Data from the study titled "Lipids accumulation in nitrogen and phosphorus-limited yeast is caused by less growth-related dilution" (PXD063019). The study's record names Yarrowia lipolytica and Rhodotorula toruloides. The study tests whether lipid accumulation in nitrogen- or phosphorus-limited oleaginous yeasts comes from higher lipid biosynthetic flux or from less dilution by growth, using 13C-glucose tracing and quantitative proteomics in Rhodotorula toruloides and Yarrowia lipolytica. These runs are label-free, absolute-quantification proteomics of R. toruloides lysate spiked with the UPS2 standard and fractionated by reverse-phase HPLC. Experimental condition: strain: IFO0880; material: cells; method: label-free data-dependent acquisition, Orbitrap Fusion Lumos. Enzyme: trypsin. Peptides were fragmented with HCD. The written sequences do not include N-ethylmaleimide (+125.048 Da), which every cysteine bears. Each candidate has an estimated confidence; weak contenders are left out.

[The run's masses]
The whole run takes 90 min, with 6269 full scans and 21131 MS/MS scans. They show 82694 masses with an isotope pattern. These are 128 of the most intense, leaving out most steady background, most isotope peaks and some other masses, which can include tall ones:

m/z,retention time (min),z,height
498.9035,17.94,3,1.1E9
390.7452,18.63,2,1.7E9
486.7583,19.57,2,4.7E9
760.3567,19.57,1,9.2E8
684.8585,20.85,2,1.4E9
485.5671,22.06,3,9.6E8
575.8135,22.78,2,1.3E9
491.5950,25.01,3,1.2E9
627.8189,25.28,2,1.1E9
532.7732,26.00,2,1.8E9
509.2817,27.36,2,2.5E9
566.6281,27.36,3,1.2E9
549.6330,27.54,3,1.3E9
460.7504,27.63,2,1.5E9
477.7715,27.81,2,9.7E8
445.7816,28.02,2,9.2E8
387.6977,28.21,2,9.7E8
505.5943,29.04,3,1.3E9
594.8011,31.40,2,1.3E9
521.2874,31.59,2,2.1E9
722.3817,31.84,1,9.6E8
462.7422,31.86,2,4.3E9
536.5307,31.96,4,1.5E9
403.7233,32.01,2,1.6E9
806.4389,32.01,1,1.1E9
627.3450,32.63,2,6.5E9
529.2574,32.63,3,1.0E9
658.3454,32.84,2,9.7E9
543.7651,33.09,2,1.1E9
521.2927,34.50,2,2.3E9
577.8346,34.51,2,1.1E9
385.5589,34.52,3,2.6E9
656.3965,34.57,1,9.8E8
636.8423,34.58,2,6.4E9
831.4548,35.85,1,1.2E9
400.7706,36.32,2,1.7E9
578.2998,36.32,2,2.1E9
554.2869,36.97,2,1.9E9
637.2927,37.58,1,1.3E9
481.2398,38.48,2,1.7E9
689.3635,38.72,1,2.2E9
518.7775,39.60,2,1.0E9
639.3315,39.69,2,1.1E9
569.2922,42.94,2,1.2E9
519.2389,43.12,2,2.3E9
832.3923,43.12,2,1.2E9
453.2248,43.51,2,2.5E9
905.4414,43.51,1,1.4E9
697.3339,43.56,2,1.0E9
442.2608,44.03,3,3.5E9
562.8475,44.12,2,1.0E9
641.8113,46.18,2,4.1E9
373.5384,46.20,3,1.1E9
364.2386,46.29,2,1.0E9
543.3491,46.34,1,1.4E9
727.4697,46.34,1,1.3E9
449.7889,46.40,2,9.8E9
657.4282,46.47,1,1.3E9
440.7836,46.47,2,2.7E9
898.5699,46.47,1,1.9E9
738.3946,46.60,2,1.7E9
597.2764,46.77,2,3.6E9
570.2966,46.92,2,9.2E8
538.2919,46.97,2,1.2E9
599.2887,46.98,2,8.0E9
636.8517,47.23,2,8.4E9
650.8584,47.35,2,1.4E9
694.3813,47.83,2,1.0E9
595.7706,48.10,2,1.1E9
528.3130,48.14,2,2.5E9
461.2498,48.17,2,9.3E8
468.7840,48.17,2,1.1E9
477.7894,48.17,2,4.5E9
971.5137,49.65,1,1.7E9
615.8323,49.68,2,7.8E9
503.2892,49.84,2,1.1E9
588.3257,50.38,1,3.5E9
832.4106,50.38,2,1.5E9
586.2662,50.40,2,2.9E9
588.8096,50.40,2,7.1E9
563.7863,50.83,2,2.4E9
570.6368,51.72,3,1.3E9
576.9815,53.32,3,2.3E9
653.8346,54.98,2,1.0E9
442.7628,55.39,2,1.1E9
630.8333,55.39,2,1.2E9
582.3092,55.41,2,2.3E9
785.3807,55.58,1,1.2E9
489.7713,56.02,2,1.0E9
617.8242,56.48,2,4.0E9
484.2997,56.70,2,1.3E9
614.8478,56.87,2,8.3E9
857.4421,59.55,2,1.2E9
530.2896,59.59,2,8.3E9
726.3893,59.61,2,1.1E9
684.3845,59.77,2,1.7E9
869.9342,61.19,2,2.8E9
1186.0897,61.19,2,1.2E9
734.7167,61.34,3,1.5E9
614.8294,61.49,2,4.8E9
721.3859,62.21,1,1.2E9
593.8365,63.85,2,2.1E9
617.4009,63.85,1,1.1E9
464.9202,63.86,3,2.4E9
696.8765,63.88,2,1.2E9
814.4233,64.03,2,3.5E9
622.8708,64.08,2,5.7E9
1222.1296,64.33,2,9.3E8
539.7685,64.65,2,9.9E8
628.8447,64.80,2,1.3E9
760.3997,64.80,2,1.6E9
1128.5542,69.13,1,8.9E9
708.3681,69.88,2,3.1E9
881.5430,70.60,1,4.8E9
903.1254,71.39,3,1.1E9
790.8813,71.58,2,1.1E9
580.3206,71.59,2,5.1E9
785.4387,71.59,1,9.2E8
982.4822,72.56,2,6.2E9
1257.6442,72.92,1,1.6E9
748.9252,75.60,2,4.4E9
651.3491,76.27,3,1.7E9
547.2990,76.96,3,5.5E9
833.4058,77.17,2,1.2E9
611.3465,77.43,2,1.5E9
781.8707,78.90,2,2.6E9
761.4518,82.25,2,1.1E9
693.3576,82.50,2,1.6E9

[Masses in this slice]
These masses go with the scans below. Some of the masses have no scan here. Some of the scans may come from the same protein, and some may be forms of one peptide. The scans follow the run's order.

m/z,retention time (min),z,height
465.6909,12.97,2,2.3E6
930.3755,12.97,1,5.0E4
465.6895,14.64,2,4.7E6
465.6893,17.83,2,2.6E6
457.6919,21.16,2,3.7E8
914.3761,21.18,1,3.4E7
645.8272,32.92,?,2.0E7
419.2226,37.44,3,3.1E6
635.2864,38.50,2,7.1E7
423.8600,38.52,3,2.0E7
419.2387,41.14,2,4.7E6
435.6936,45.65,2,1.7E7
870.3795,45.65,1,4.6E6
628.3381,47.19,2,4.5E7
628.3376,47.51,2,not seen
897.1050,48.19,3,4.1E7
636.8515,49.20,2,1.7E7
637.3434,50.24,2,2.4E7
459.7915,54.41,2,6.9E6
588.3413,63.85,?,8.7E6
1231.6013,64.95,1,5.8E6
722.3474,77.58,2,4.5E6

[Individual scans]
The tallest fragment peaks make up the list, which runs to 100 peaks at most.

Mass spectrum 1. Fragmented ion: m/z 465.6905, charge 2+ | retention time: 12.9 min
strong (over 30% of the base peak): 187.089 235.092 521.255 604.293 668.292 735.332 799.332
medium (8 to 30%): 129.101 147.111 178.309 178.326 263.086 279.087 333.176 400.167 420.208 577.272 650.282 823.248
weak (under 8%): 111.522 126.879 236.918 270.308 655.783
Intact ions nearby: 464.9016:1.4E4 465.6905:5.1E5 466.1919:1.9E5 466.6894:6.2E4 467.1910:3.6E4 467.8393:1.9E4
Fragment assignments:
y1-H2O 129.101
y1 147.111
a2 235.092
b2 263.086
y3 333.176
y7++ 400.167
y4 420.208
y5 521.255
y6-CH4SO 604.293
y6-H2O 650.282
y6 668.292
y7-CH4SO 735.332
y7 799.332
Candidate sequences:
1. MMM[Oxidation]TSGEK, probability 99%

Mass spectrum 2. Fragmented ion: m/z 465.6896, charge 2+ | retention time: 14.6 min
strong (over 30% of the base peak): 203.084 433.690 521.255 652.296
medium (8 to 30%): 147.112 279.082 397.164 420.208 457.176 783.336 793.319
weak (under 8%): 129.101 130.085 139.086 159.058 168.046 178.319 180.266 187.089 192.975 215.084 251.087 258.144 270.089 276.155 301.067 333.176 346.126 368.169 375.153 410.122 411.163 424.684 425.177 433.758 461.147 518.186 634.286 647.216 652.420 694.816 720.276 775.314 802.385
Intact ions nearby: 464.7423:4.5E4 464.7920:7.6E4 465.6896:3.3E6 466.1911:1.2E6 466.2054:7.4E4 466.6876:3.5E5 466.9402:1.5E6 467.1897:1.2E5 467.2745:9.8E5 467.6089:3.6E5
Same precursor as scan 1, but 2 min later. A modification may sit on another residue here, which would move the fragments between the two sites. Recurring here: that scan's y1, y3, y4 and y5.
Fragment assignments:
y1-H2O 129.101
y1-NH3 130.085
y1 147.112
b2-CH4SO 215.084
a2 251.087
y2-H2O 258.144
y2 276.155
b2 279.082
y3 333.176
b3-CH4SO 346.126
int(TSGE) 375.153
b3 410.122
y4 420.208
precursor-CH4SO++ 433.690
precursor-NH3++ 457.176
y5 521.255
y6-H2O 634.286
y6 652.296
y7 783.336
Candidate sequences:
1. M[Oxidation]MMTSGEK, probability 98%

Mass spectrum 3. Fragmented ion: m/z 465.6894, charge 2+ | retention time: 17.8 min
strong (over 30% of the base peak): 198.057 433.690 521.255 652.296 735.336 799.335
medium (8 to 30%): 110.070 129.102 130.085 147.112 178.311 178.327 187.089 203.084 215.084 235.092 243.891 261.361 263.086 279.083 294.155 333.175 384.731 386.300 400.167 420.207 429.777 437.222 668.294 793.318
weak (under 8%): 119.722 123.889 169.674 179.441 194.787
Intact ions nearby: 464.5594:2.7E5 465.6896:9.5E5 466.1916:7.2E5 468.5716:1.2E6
Same precursor as scan 2, but 3 min later. A modification may sit on another residue here, which would move the fragments between the two sites. Shared peaks include that scan's b2, y1, y3, y4, y5 and y6.
Fragment assignments:
y1-H2O 129.102
y1-NH3 130.085
y1 147.112
b2-CH4SO 215.084
b2 279.083
y3 333.175
y7++ 400.167
y4 420.207
precursor-CH4SO++ 433.690
y5 521.255
y6 652.296
y7-CH4SO 735.336
y7 799.335
Candidate sequences:
1. MM[Oxidation]MTSGEK, probability 70%
2. MMM[Oxidation]TSGEK, probability 20%
3. M[Oxidation]MMTSGEK, probability 5%
These differ only in where the modification sits.

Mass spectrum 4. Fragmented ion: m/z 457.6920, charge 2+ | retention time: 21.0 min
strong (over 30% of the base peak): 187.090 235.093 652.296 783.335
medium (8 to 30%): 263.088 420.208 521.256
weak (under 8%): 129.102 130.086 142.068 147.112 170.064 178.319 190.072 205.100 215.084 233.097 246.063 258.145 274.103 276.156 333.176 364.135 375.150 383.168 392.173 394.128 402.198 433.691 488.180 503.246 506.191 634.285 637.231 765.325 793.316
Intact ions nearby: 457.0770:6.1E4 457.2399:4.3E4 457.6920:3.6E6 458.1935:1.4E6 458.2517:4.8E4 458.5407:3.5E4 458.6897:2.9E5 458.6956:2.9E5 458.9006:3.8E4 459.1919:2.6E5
Relative to scan 2, the neutral mass is about 16.00 Da lighter. The peaks in common include scan 2's y1, y2, y3, y4, y5, y6 and y7. Moved by the same mass: scan 2's b2 to 263.088, b3 to 394.128.
Fragment assignments:
y1-H2O 129.102
y1-NH3 130.086
y1 147.112
int(MT-CO) 205.100
int(MT-H2O) 215.084
int(MT) 233.097
a2 235.093
y2-H2O 258.145
b2 263.088
int(SGE) 274.103
y2 276.156
y3 333.176
int(MMT) 364.135
int(TSGE) 375.150
y7-H2O++ 383.168
y7++ 392.173
b3 394.128
y4-H2O 402.198
y4 420.208
y5-H2O 503.246
y5 521.256
y6-H2O 634.285
y6 652.296
y7-H2O 765.325
y7 783.335
Candidate sequences:
1. MMMTSGEK, probability 99%

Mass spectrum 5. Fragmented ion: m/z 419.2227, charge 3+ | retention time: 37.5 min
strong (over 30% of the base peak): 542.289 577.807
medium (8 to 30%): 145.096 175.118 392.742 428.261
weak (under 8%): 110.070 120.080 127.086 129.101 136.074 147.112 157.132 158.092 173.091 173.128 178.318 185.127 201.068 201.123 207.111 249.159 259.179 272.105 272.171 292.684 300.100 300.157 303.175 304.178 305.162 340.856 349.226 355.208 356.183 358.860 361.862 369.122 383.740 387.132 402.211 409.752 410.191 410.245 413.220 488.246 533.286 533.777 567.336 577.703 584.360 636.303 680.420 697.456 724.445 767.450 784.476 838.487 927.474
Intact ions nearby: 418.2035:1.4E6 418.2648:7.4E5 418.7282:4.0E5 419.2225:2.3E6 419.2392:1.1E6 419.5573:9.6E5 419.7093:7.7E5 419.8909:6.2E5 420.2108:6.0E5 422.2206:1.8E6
Fragment assignments:
a2 145.096
y1-NH3 158.092
b2 173.091
int(SL-CO) 173.128
y1 175.118
int(SL) 201.123
int(AC-CO) 272.105
y2 272.171
y5++ 292.684
int(AC) 300.100
y6++ 349.226
y9+++ 361.862
int(CAS-H2O) 369.122
y7-H2O++ 383.740
int(CAS) 387.132
y7++ 392.742
precursor-H2O+++ 413.220
y8++ 428.261
y9-H2O++ 533.286
y9-NH3++ 533.777
y9++ 542.289
y5-NH3 567.336
y10++ 577.807
y5 584.360
y6-NH3 680.420
y7-NH3 767.450
y7 784.476
y8-NH3 838.487
Candidate sequences:
1. TACASLGVRPR, probability 99%

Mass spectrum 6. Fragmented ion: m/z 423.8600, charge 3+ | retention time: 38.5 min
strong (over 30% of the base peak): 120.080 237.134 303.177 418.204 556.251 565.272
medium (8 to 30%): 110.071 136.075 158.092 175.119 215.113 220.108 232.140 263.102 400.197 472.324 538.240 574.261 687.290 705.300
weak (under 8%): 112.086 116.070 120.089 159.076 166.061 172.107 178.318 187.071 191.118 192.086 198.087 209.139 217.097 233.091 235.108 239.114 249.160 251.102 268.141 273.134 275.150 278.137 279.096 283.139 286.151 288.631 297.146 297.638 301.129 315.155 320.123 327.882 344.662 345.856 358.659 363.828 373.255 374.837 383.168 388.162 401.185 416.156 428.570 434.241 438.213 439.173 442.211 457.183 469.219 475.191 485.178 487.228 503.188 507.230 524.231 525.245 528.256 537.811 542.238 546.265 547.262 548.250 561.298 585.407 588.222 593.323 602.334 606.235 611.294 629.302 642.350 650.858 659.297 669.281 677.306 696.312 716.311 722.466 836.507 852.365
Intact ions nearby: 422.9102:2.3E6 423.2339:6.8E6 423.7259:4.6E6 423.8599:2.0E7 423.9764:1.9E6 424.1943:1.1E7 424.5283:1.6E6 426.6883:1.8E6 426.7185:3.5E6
Fragment assignments:
imm. H 110.071
imm. R-NH3 112.086
imm. F 120.080
imm. Y 136.075
y1-NH3 158.092
int(DA-CO) 159.076
y1 175.119
int(DA) 187.071
a2 209.139
y2-NH3 215.113
y2 232.140
int(YS-H2O) 233.091
int(FD-CO) 235.108
b2 237.134
int(YS) 251.102
int(FD) 263.102
int(HY-CO) 273.134
y5++ 283.139
y3-NH3 286.151
int(HY) 301.129
y3 303.177
y7-H2O++ 383.168
int(HYS) 388.162
b3 400.197
y4 418.204
b4-H2O 469.219
b8-H2O++ 475.191
b4 487.228
a5 546.265
y5-H2O 547.262
y5-NH3 548.250
b5-H2O 556.251
y5 565.272
b5 574.261
a6 677.306
b6-H2O 687.290
y6 696.312
b6 705.300
b7 852.365
Candidate sequences:
1. VHYSSMFDAGR, probability 99%
Likely interfering peptide: IYDPETHNHIVVVR (4+, m/z 423.73): y3 373.255, y4 472.324, y5 585.407, y6 722.466, y7 836.507

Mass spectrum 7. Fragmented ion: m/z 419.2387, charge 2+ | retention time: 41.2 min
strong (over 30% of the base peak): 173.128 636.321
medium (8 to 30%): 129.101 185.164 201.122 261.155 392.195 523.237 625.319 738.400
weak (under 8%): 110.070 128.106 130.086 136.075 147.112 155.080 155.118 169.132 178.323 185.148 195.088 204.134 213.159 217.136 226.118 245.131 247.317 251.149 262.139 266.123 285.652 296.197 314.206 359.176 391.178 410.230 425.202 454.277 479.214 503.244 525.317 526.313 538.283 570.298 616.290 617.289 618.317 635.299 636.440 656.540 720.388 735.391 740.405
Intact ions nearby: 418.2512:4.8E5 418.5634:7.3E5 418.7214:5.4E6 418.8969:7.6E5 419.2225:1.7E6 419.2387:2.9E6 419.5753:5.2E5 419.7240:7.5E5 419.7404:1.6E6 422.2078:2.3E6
Fragment assignments:
y1-H2O 129.101
y1-NH3 130.086
imm. Y 136.075
y1 147.112
a2 185.164
b2 213.159
y2 262.139
int(LSL-H2O) 296.197
int(LSL) 314.206
precursor-H2O++ 410.230
y3 425.202
int(SLYD) 479.214
y4 538.283
y5 625.319
y6-H2O 720.388
y6 738.400
Candidate sequences:
1. VLSLYDK, probability 99%

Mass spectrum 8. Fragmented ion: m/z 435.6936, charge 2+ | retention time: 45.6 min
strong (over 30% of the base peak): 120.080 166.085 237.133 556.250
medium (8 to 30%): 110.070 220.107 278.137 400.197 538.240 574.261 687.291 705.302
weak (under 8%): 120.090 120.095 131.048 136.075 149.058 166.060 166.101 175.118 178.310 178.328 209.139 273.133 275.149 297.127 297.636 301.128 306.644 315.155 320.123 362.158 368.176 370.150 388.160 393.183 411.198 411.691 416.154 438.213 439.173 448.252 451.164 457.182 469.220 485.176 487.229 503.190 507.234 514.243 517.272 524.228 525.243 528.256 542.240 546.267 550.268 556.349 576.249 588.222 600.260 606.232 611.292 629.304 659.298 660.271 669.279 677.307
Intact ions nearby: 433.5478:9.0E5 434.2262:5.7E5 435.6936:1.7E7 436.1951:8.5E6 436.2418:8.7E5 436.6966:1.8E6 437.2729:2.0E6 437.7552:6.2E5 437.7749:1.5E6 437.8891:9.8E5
Against scan 6, the neutral mass is about 399.19 Da lighter. Shared peaks include scan 6's b2, b3, b4, b5 and b6. Moved by the same mass: scan 6's y5 to 166.085 (y1 here), y6 to 297.127 (y2 here).
Fragment assignments:
imm. H 110.070
imm. F 120.080
imm. Y 136.075
y1 166.085
a2 209.139
b2 237.133
int(HY-CO) 273.133
y2 297.127
int(HY) 301.128
int(HYS-H2O) 370.150
int(HYS) 388.160
b3 400.197
b4-H2O 469.220
b4 487.229
a5 546.267
b5-H2O 556.250
b5 574.261
a6 677.307
b6-H2O 687.291
b6 705.302
Candidate sequences:
1. VHYSSMF, probability 95%

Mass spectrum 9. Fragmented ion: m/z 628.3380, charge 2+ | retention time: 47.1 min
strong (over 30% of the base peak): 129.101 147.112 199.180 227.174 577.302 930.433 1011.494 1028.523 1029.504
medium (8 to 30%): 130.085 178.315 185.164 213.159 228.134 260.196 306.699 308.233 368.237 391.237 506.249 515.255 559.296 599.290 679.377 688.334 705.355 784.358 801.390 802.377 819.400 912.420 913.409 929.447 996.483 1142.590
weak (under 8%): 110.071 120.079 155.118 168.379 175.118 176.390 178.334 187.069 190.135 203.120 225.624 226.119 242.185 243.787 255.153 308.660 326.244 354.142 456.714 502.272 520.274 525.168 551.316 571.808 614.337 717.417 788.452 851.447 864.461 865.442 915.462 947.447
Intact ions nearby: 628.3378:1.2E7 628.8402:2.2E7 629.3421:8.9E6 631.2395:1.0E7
Fragment assignments:
y1-H2O 129.101
y1-NH3 130.085
y1 147.112
int(LV-CO) 185.164
a2 199.180
int(LV) 213.159
b2 227.174
y2-H2O 242.185
y2 260.196
b3-H2O 308.233
b3 326.244
int(Q[Ammonia-loss]NQ) 354.142
y3 391.237
y8-H2O++ 456.714
y4-H2O 502.272
y9-H2O++ 506.249
y9++ 515.255
y4 520.274
b5 551.316
y5-H2O 559.296
y5 577.302
b6 679.377
y6-NH3 688.334
y6 705.355
y7-H2O 801.390
y7-NH3 802.377
y7 819.400
b8 865.442
y8-H2O 912.420
y8-NH3 913.409
y8 930.433
b9 996.483
y9-H2O 1011.494
y9 1029.504
y10 1142.590
Candidate sequences:
1. LLVQ[Ammonia-loss]NQGEMLK, probability 65%
2. LLVQN[Ammonia-loss]QGEMLK, probability 5%
These differ only in where the modification sits.

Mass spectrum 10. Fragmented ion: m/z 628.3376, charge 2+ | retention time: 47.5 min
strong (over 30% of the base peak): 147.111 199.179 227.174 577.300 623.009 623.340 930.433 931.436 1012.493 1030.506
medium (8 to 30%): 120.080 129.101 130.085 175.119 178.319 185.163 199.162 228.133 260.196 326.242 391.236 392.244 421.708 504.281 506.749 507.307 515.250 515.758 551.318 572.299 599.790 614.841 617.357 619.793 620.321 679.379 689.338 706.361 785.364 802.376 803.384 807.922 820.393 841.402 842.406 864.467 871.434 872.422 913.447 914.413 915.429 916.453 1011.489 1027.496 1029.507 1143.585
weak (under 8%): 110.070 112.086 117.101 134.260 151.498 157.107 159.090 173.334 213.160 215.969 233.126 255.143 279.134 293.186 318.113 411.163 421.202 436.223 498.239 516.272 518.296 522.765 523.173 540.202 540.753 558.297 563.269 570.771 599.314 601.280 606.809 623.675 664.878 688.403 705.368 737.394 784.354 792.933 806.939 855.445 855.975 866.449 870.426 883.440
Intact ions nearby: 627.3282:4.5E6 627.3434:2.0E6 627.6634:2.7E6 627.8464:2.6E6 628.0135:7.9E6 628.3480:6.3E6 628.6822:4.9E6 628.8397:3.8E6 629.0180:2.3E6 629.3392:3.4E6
Fragment assignments:
y1-H2O 129.101
y1-NH3 130.085
y1 147.111
a2 199.179
b2 227.174
y2 260.196
int(GEM) 318.113
b3 326.242
y3 391.236
int(QN[Ammonia-loss]QG) 411.163
y9-NH3++ 506.749
y9++ 515.250
b5 551.318
y5 577.300
b6 679.379
y6 705.368
y7-H2O 784.354
y7 802.376
y8 930.433
y9-H2O 1011.489
y9 1029.507
Candidate sequences:
1. LLVQN[Ammonia-loss]QGEMLK, probability 60%
2. LLVQNQ[Ammonia-loss]GEMLK, probability 10%
These differ only in where the modification sits.

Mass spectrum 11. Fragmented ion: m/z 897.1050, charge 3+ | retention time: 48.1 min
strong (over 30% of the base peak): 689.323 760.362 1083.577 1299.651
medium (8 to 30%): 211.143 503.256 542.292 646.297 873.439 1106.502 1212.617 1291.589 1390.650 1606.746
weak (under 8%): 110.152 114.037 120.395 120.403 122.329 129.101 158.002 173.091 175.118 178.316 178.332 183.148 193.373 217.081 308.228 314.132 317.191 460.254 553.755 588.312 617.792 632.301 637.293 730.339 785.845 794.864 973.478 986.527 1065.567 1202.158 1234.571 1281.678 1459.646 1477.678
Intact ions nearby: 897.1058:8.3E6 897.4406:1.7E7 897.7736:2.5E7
Fragment assignments:
int(AT) 173.091
y1 175.118
int(PL-CO) 183.148
int(PL) 211.143
int(SE) 217.081
int(SEP) 314.132
y3 317.191
b4 460.254
y5 503.256
y11++ 542.292
b12++ 553.755
b6 588.312
b13++ 617.792
y6 632.301
b14-H2O++ 637.293
b14++ 646.297
y7 689.323
b16-H2O++ 730.339
y8 760.362
b17-H2O++ 794.864
y9 873.439
b11-H2O 973.478
y10 986.527
y11-H2O 1065.567
y11 1083.577
b12 1106.502
y12 1212.617
b13 1234.571
b14 1291.589
y13 1299.651
b15 1390.650
b16 1477.678
b17 1606.746
Candidate sequences:
1. KPAYGATAGSSDQGVSEPLLAGEGEAAR, probability 99%

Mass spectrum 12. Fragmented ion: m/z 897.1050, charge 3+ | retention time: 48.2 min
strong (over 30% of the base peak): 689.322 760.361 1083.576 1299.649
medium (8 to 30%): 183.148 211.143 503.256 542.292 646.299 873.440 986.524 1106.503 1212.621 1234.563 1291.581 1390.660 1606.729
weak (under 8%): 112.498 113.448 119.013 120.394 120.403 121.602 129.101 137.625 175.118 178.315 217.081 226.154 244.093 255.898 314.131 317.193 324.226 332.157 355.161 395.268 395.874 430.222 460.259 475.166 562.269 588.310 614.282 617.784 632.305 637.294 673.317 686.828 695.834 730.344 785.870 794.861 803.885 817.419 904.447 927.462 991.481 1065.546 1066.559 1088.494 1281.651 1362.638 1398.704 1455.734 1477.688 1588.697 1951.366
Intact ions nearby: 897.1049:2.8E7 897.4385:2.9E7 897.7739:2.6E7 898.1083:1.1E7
The same precursor as scan 11 and at about the same time. Recurring here: that scan's y7, y8, y9, y10, y11, y11++, y12 and y13.
Fragment assignments:
y1 175.118
int(PL-CO) 183.148
int(PL) 211.143
int(SE) 217.081
b2 226.154
int(DQ) 244.093
y3 317.193
int(PLL) 324.226
b4 460.259
y5 503.256
y11++ 542.292
b6 588.310
y6-H2O 614.282
b13++ 617.784
y6 632.305
b14-H2O++ 637.294
b14++ 646.299
b15-H2O++ 686.828
y7 689.322
b15++ 695.834
b16-H2O++ 730.344
y8 760.361
b17-H2O++ 794.861
b9 817.419
y9 873.440
b10 904.447
y10 986.524
b11 991.481
y11-NH3 1066.559
y11 1083.576
b12-H2O 1088.494
b12 1106.503
y12 1212.621
b13 1234.563
y13-H2O 1281.651
b14 1291.581
y13 1299.649
b15 1390.660
y14 1398.704
y15 1455.734
b16 1477.688
b17-H2O 1588.697
b17 1606.729
Candidate sequences:
1. KPAYGATAGSSDQGVSEPLLAGEGEAAR, probability 99%

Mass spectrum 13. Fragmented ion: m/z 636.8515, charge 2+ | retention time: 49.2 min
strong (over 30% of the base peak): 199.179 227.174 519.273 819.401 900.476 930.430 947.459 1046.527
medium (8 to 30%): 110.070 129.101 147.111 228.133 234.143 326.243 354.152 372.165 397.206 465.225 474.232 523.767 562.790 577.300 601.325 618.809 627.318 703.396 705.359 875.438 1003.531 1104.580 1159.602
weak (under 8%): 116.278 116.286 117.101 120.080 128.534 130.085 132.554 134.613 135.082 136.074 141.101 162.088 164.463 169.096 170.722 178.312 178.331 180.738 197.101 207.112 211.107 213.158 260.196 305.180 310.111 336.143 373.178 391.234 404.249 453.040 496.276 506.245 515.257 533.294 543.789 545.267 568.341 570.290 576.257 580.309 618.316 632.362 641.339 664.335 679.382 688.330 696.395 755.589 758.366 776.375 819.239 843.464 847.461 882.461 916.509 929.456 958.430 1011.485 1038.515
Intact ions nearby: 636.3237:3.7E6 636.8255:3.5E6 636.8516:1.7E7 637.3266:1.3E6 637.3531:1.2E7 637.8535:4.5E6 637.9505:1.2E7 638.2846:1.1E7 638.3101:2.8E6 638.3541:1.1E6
Fragment assignments:
y1-H2O 129.101
y1-NH3 130.085
y1 147.111
a2 199.179
int(LV) 213.158
b2 227.174
int(VQ) 228.133
y2 260.196
b3 326.243
y3 391.234
y8-H2O++ 465.225
y8++ 474.232
y9-NH3++ 515.257
y9++ 523.767
b5 568.341
y5 577.300
y10++ 580.309
b6-NH3 679.382
y6-NH3 688.330
b6 696.395
y6 705.359
y7 819.401
b8 882.461
y8-H2O 929.456
y8-NH3 930.430
y8 947.459
y9 1046.527
y10 1159.602
Candidate sequences:
1. LLVQNQGEMLK, probability 99%

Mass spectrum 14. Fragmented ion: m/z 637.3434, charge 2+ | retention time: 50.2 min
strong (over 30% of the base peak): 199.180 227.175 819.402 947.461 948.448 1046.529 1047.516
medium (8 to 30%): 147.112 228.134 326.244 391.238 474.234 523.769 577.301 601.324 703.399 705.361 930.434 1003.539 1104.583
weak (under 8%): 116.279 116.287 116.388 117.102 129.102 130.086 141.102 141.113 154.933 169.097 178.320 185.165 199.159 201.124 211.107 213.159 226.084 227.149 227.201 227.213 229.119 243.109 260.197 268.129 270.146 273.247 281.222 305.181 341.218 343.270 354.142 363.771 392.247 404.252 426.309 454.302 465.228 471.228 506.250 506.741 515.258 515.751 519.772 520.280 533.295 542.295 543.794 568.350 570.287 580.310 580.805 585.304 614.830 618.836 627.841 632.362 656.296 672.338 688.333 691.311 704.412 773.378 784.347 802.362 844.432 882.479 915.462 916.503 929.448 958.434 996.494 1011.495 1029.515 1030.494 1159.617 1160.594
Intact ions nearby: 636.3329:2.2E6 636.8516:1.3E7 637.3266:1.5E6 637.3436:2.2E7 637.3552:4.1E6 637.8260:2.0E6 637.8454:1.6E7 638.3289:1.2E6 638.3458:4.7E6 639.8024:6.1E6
Fragment assignments:
y1-H2O 129.102
y1-NH3 130.086
y1 147.112
int(LV-CO) 185.165
a2 199.180
int(LV) 213.159
b2 227.175
int(VQ) 228.134
int(QN) 243.109
y2 260.197
b3 326.244
int(LVQ) 341.218
y3 391.238
a4 426.309
b4 454.302
y8-H2O++ 465.228
y8++ 474.234
y9-NH3++ 515.258
y4 520.280
y9++ 523.769
b5 568.350
y5 577.301
y10++ 580.310
precursor-H2O++ 627.841
y6-NH3 688.333
y6 705.361
y7 819.402
y8-H2O 929.448
y8-NH3 930.434
y8 947.461
y9 1046.529
y10 1159.617
Candidate sequences:
1. LLVQNQGEMLK picked at isotope +1, probability 90%

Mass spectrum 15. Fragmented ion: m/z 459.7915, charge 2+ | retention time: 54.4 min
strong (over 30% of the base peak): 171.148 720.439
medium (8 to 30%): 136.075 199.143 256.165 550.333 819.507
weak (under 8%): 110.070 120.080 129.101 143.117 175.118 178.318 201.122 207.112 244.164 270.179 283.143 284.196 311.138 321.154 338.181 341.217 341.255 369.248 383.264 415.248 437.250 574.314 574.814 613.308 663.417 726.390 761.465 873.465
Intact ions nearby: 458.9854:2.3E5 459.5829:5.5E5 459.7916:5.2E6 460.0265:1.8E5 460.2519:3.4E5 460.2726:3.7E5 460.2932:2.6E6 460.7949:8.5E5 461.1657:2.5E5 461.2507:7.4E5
Fragment assignments:
imm. Y 136.075
a2 171.148
y1 175.118
b2 199.143
b3 256.165
int(VGI) 270.179
int(GII) 284.196
y2-NH3 321.154
y2 338.181
a4 341.255
b4 369.248
int(VGII) 383.264
y3 437.250
y4 550.333
y5 663.417
y6 720.439
y7 819.507
Candidate sequences:
1. VVGIIVYR, probability 99%

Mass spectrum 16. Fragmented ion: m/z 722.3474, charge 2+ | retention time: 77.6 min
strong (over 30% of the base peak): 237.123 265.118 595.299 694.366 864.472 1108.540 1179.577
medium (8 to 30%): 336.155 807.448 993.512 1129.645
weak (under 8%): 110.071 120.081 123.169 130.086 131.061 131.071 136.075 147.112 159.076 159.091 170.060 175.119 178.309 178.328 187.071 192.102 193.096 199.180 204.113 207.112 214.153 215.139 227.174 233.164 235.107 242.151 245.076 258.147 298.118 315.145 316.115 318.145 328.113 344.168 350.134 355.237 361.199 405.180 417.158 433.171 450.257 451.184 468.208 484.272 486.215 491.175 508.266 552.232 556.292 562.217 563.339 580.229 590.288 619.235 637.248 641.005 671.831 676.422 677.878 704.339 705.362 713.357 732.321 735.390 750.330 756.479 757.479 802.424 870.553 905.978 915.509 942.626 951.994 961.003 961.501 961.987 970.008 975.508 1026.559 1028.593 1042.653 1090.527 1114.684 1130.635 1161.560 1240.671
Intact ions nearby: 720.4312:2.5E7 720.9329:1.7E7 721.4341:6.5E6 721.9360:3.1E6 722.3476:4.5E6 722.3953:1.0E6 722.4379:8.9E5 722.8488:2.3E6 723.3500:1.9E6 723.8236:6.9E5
Fragment assignments:
imm. F 120.081
imm. Y 136.075
int(AD-CO) 159.076
imm. W 159.091
y1 175.119
int(AD) 187.071
int(YA-CO) 207.112
int(YA) 235.107
a2 237.123
int(DE) 245.076
b2 265.118
int(ADE) 316.115
b3-H2O 318.145
b3 336.155
y2-NH3 344.168
int(YAD) 350.134
y2 361.199
b4-H2O 433.171
b4 451.184
y3 508.266
a5 552.232
b5-H2O 562.217
b5 580.229
y10++ 590.288
y4 595.299
b6-H2O 619.235
b6 637.248
y11++ 671.831
y5 694.366
b7-H2O 732.321
b7 750.330
y6 807.448
y7 864.472
y8-H2O 975.508
y8 993.512
y9-H2O 1090.527
y9 1108.540
y10-H2O 1161.560
y10 1179.577
Candidate sequences:
1. TYADEGLVSFWR, probability 99%

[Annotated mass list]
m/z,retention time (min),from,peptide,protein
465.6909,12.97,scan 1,MMM[Oxidation]TSGEK,ADP/ATP translocase (A0A511KP11)
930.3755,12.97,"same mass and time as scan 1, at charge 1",MMM[Oxidation]TSGEK,ADP/ATP translocase (A0A511KP11)
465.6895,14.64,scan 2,M[Oxidation]MMTSGEK,ADP/ATP translocase (A0A511KP11)
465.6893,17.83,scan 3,MM[Oxidation]MTSGEK (site uncertain),ADP/ATP translocase (A0A511KP11)
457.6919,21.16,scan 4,MMMTSGEK,ADP/ATP translocase (A0A511KP11)
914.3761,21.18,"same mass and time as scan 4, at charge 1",MMMTSGEK,ADP/ATP translocase (A0A511KP11)
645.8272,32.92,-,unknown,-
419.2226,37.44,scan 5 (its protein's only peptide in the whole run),TACASLGVRPR,Essential protein Yae1 N-terminal domain-containing protein (A0A0K3CJ27) (rests on one peptide)
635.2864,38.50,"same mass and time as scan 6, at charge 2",VHYSSMFDAGR,ADP/ATP translocase (A0A511KP11)
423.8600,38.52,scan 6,VHYSSMFDAGR,ADP/ATP translocase (A0A511KP11)
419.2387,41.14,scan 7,VLSLYDK,ADP/ATP translocase (A0A511KP11)
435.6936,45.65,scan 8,VHYSSMF,ADP/ATP translocase (A0A511KP11)
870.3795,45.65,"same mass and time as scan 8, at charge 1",VHYSSMF,ADP/ATP translocase (A0A511KP11)
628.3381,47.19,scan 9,LLVQ[Ammonia-loss]NQGEMLK (uncertain),"ADP/ATP translocase (A0A511KP11), if the peptide is right"
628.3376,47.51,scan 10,LLVQN[Ammonia-loss]QGEMLK (uncertain),"ADP/ATP translocase (A0A511KP11), if the peptide is right"
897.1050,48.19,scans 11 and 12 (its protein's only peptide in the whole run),KPAYGATAGSSDQGVSEPLLAGEGEAAR,BY PROTMAP: gi|472581673|gb|EMS19396.1| bax inhibitor family protein [Rhodosporidium toruloides NP11] gi|647398364|emb|CDR42211.1| RHTO0S06e11012g1_1 [Rhodosporidium toruloides] (A0A0K3CBR5) (rests on one peptide)
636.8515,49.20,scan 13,LLVQNQGEMLK,ADP/ATP translocase (A0A511KP11)
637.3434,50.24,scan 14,LLVQNQGEMLK picked at isotope +1,ADP/ATP translocase (A0A511KP11)
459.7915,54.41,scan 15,VVGIIVYR,ADP/ATP translocase (A0A511KP11)
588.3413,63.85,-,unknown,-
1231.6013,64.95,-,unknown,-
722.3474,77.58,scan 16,TYADEGLVSFWR,ADP/ATP translocase (A0A511KP11)

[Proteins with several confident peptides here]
- Scans 1, 2, 3, 4, 6, 7, 8, 13, 14, 15 and 16: 7 peptides of ADP/ATP translocase (Rt10032_c19g6129, A0A511KP11). These scans cover residues 37-47, 65-76, 187-194, 245-263 and 291-297 of its 312 residues. Scans 9 and 10 may belong here too.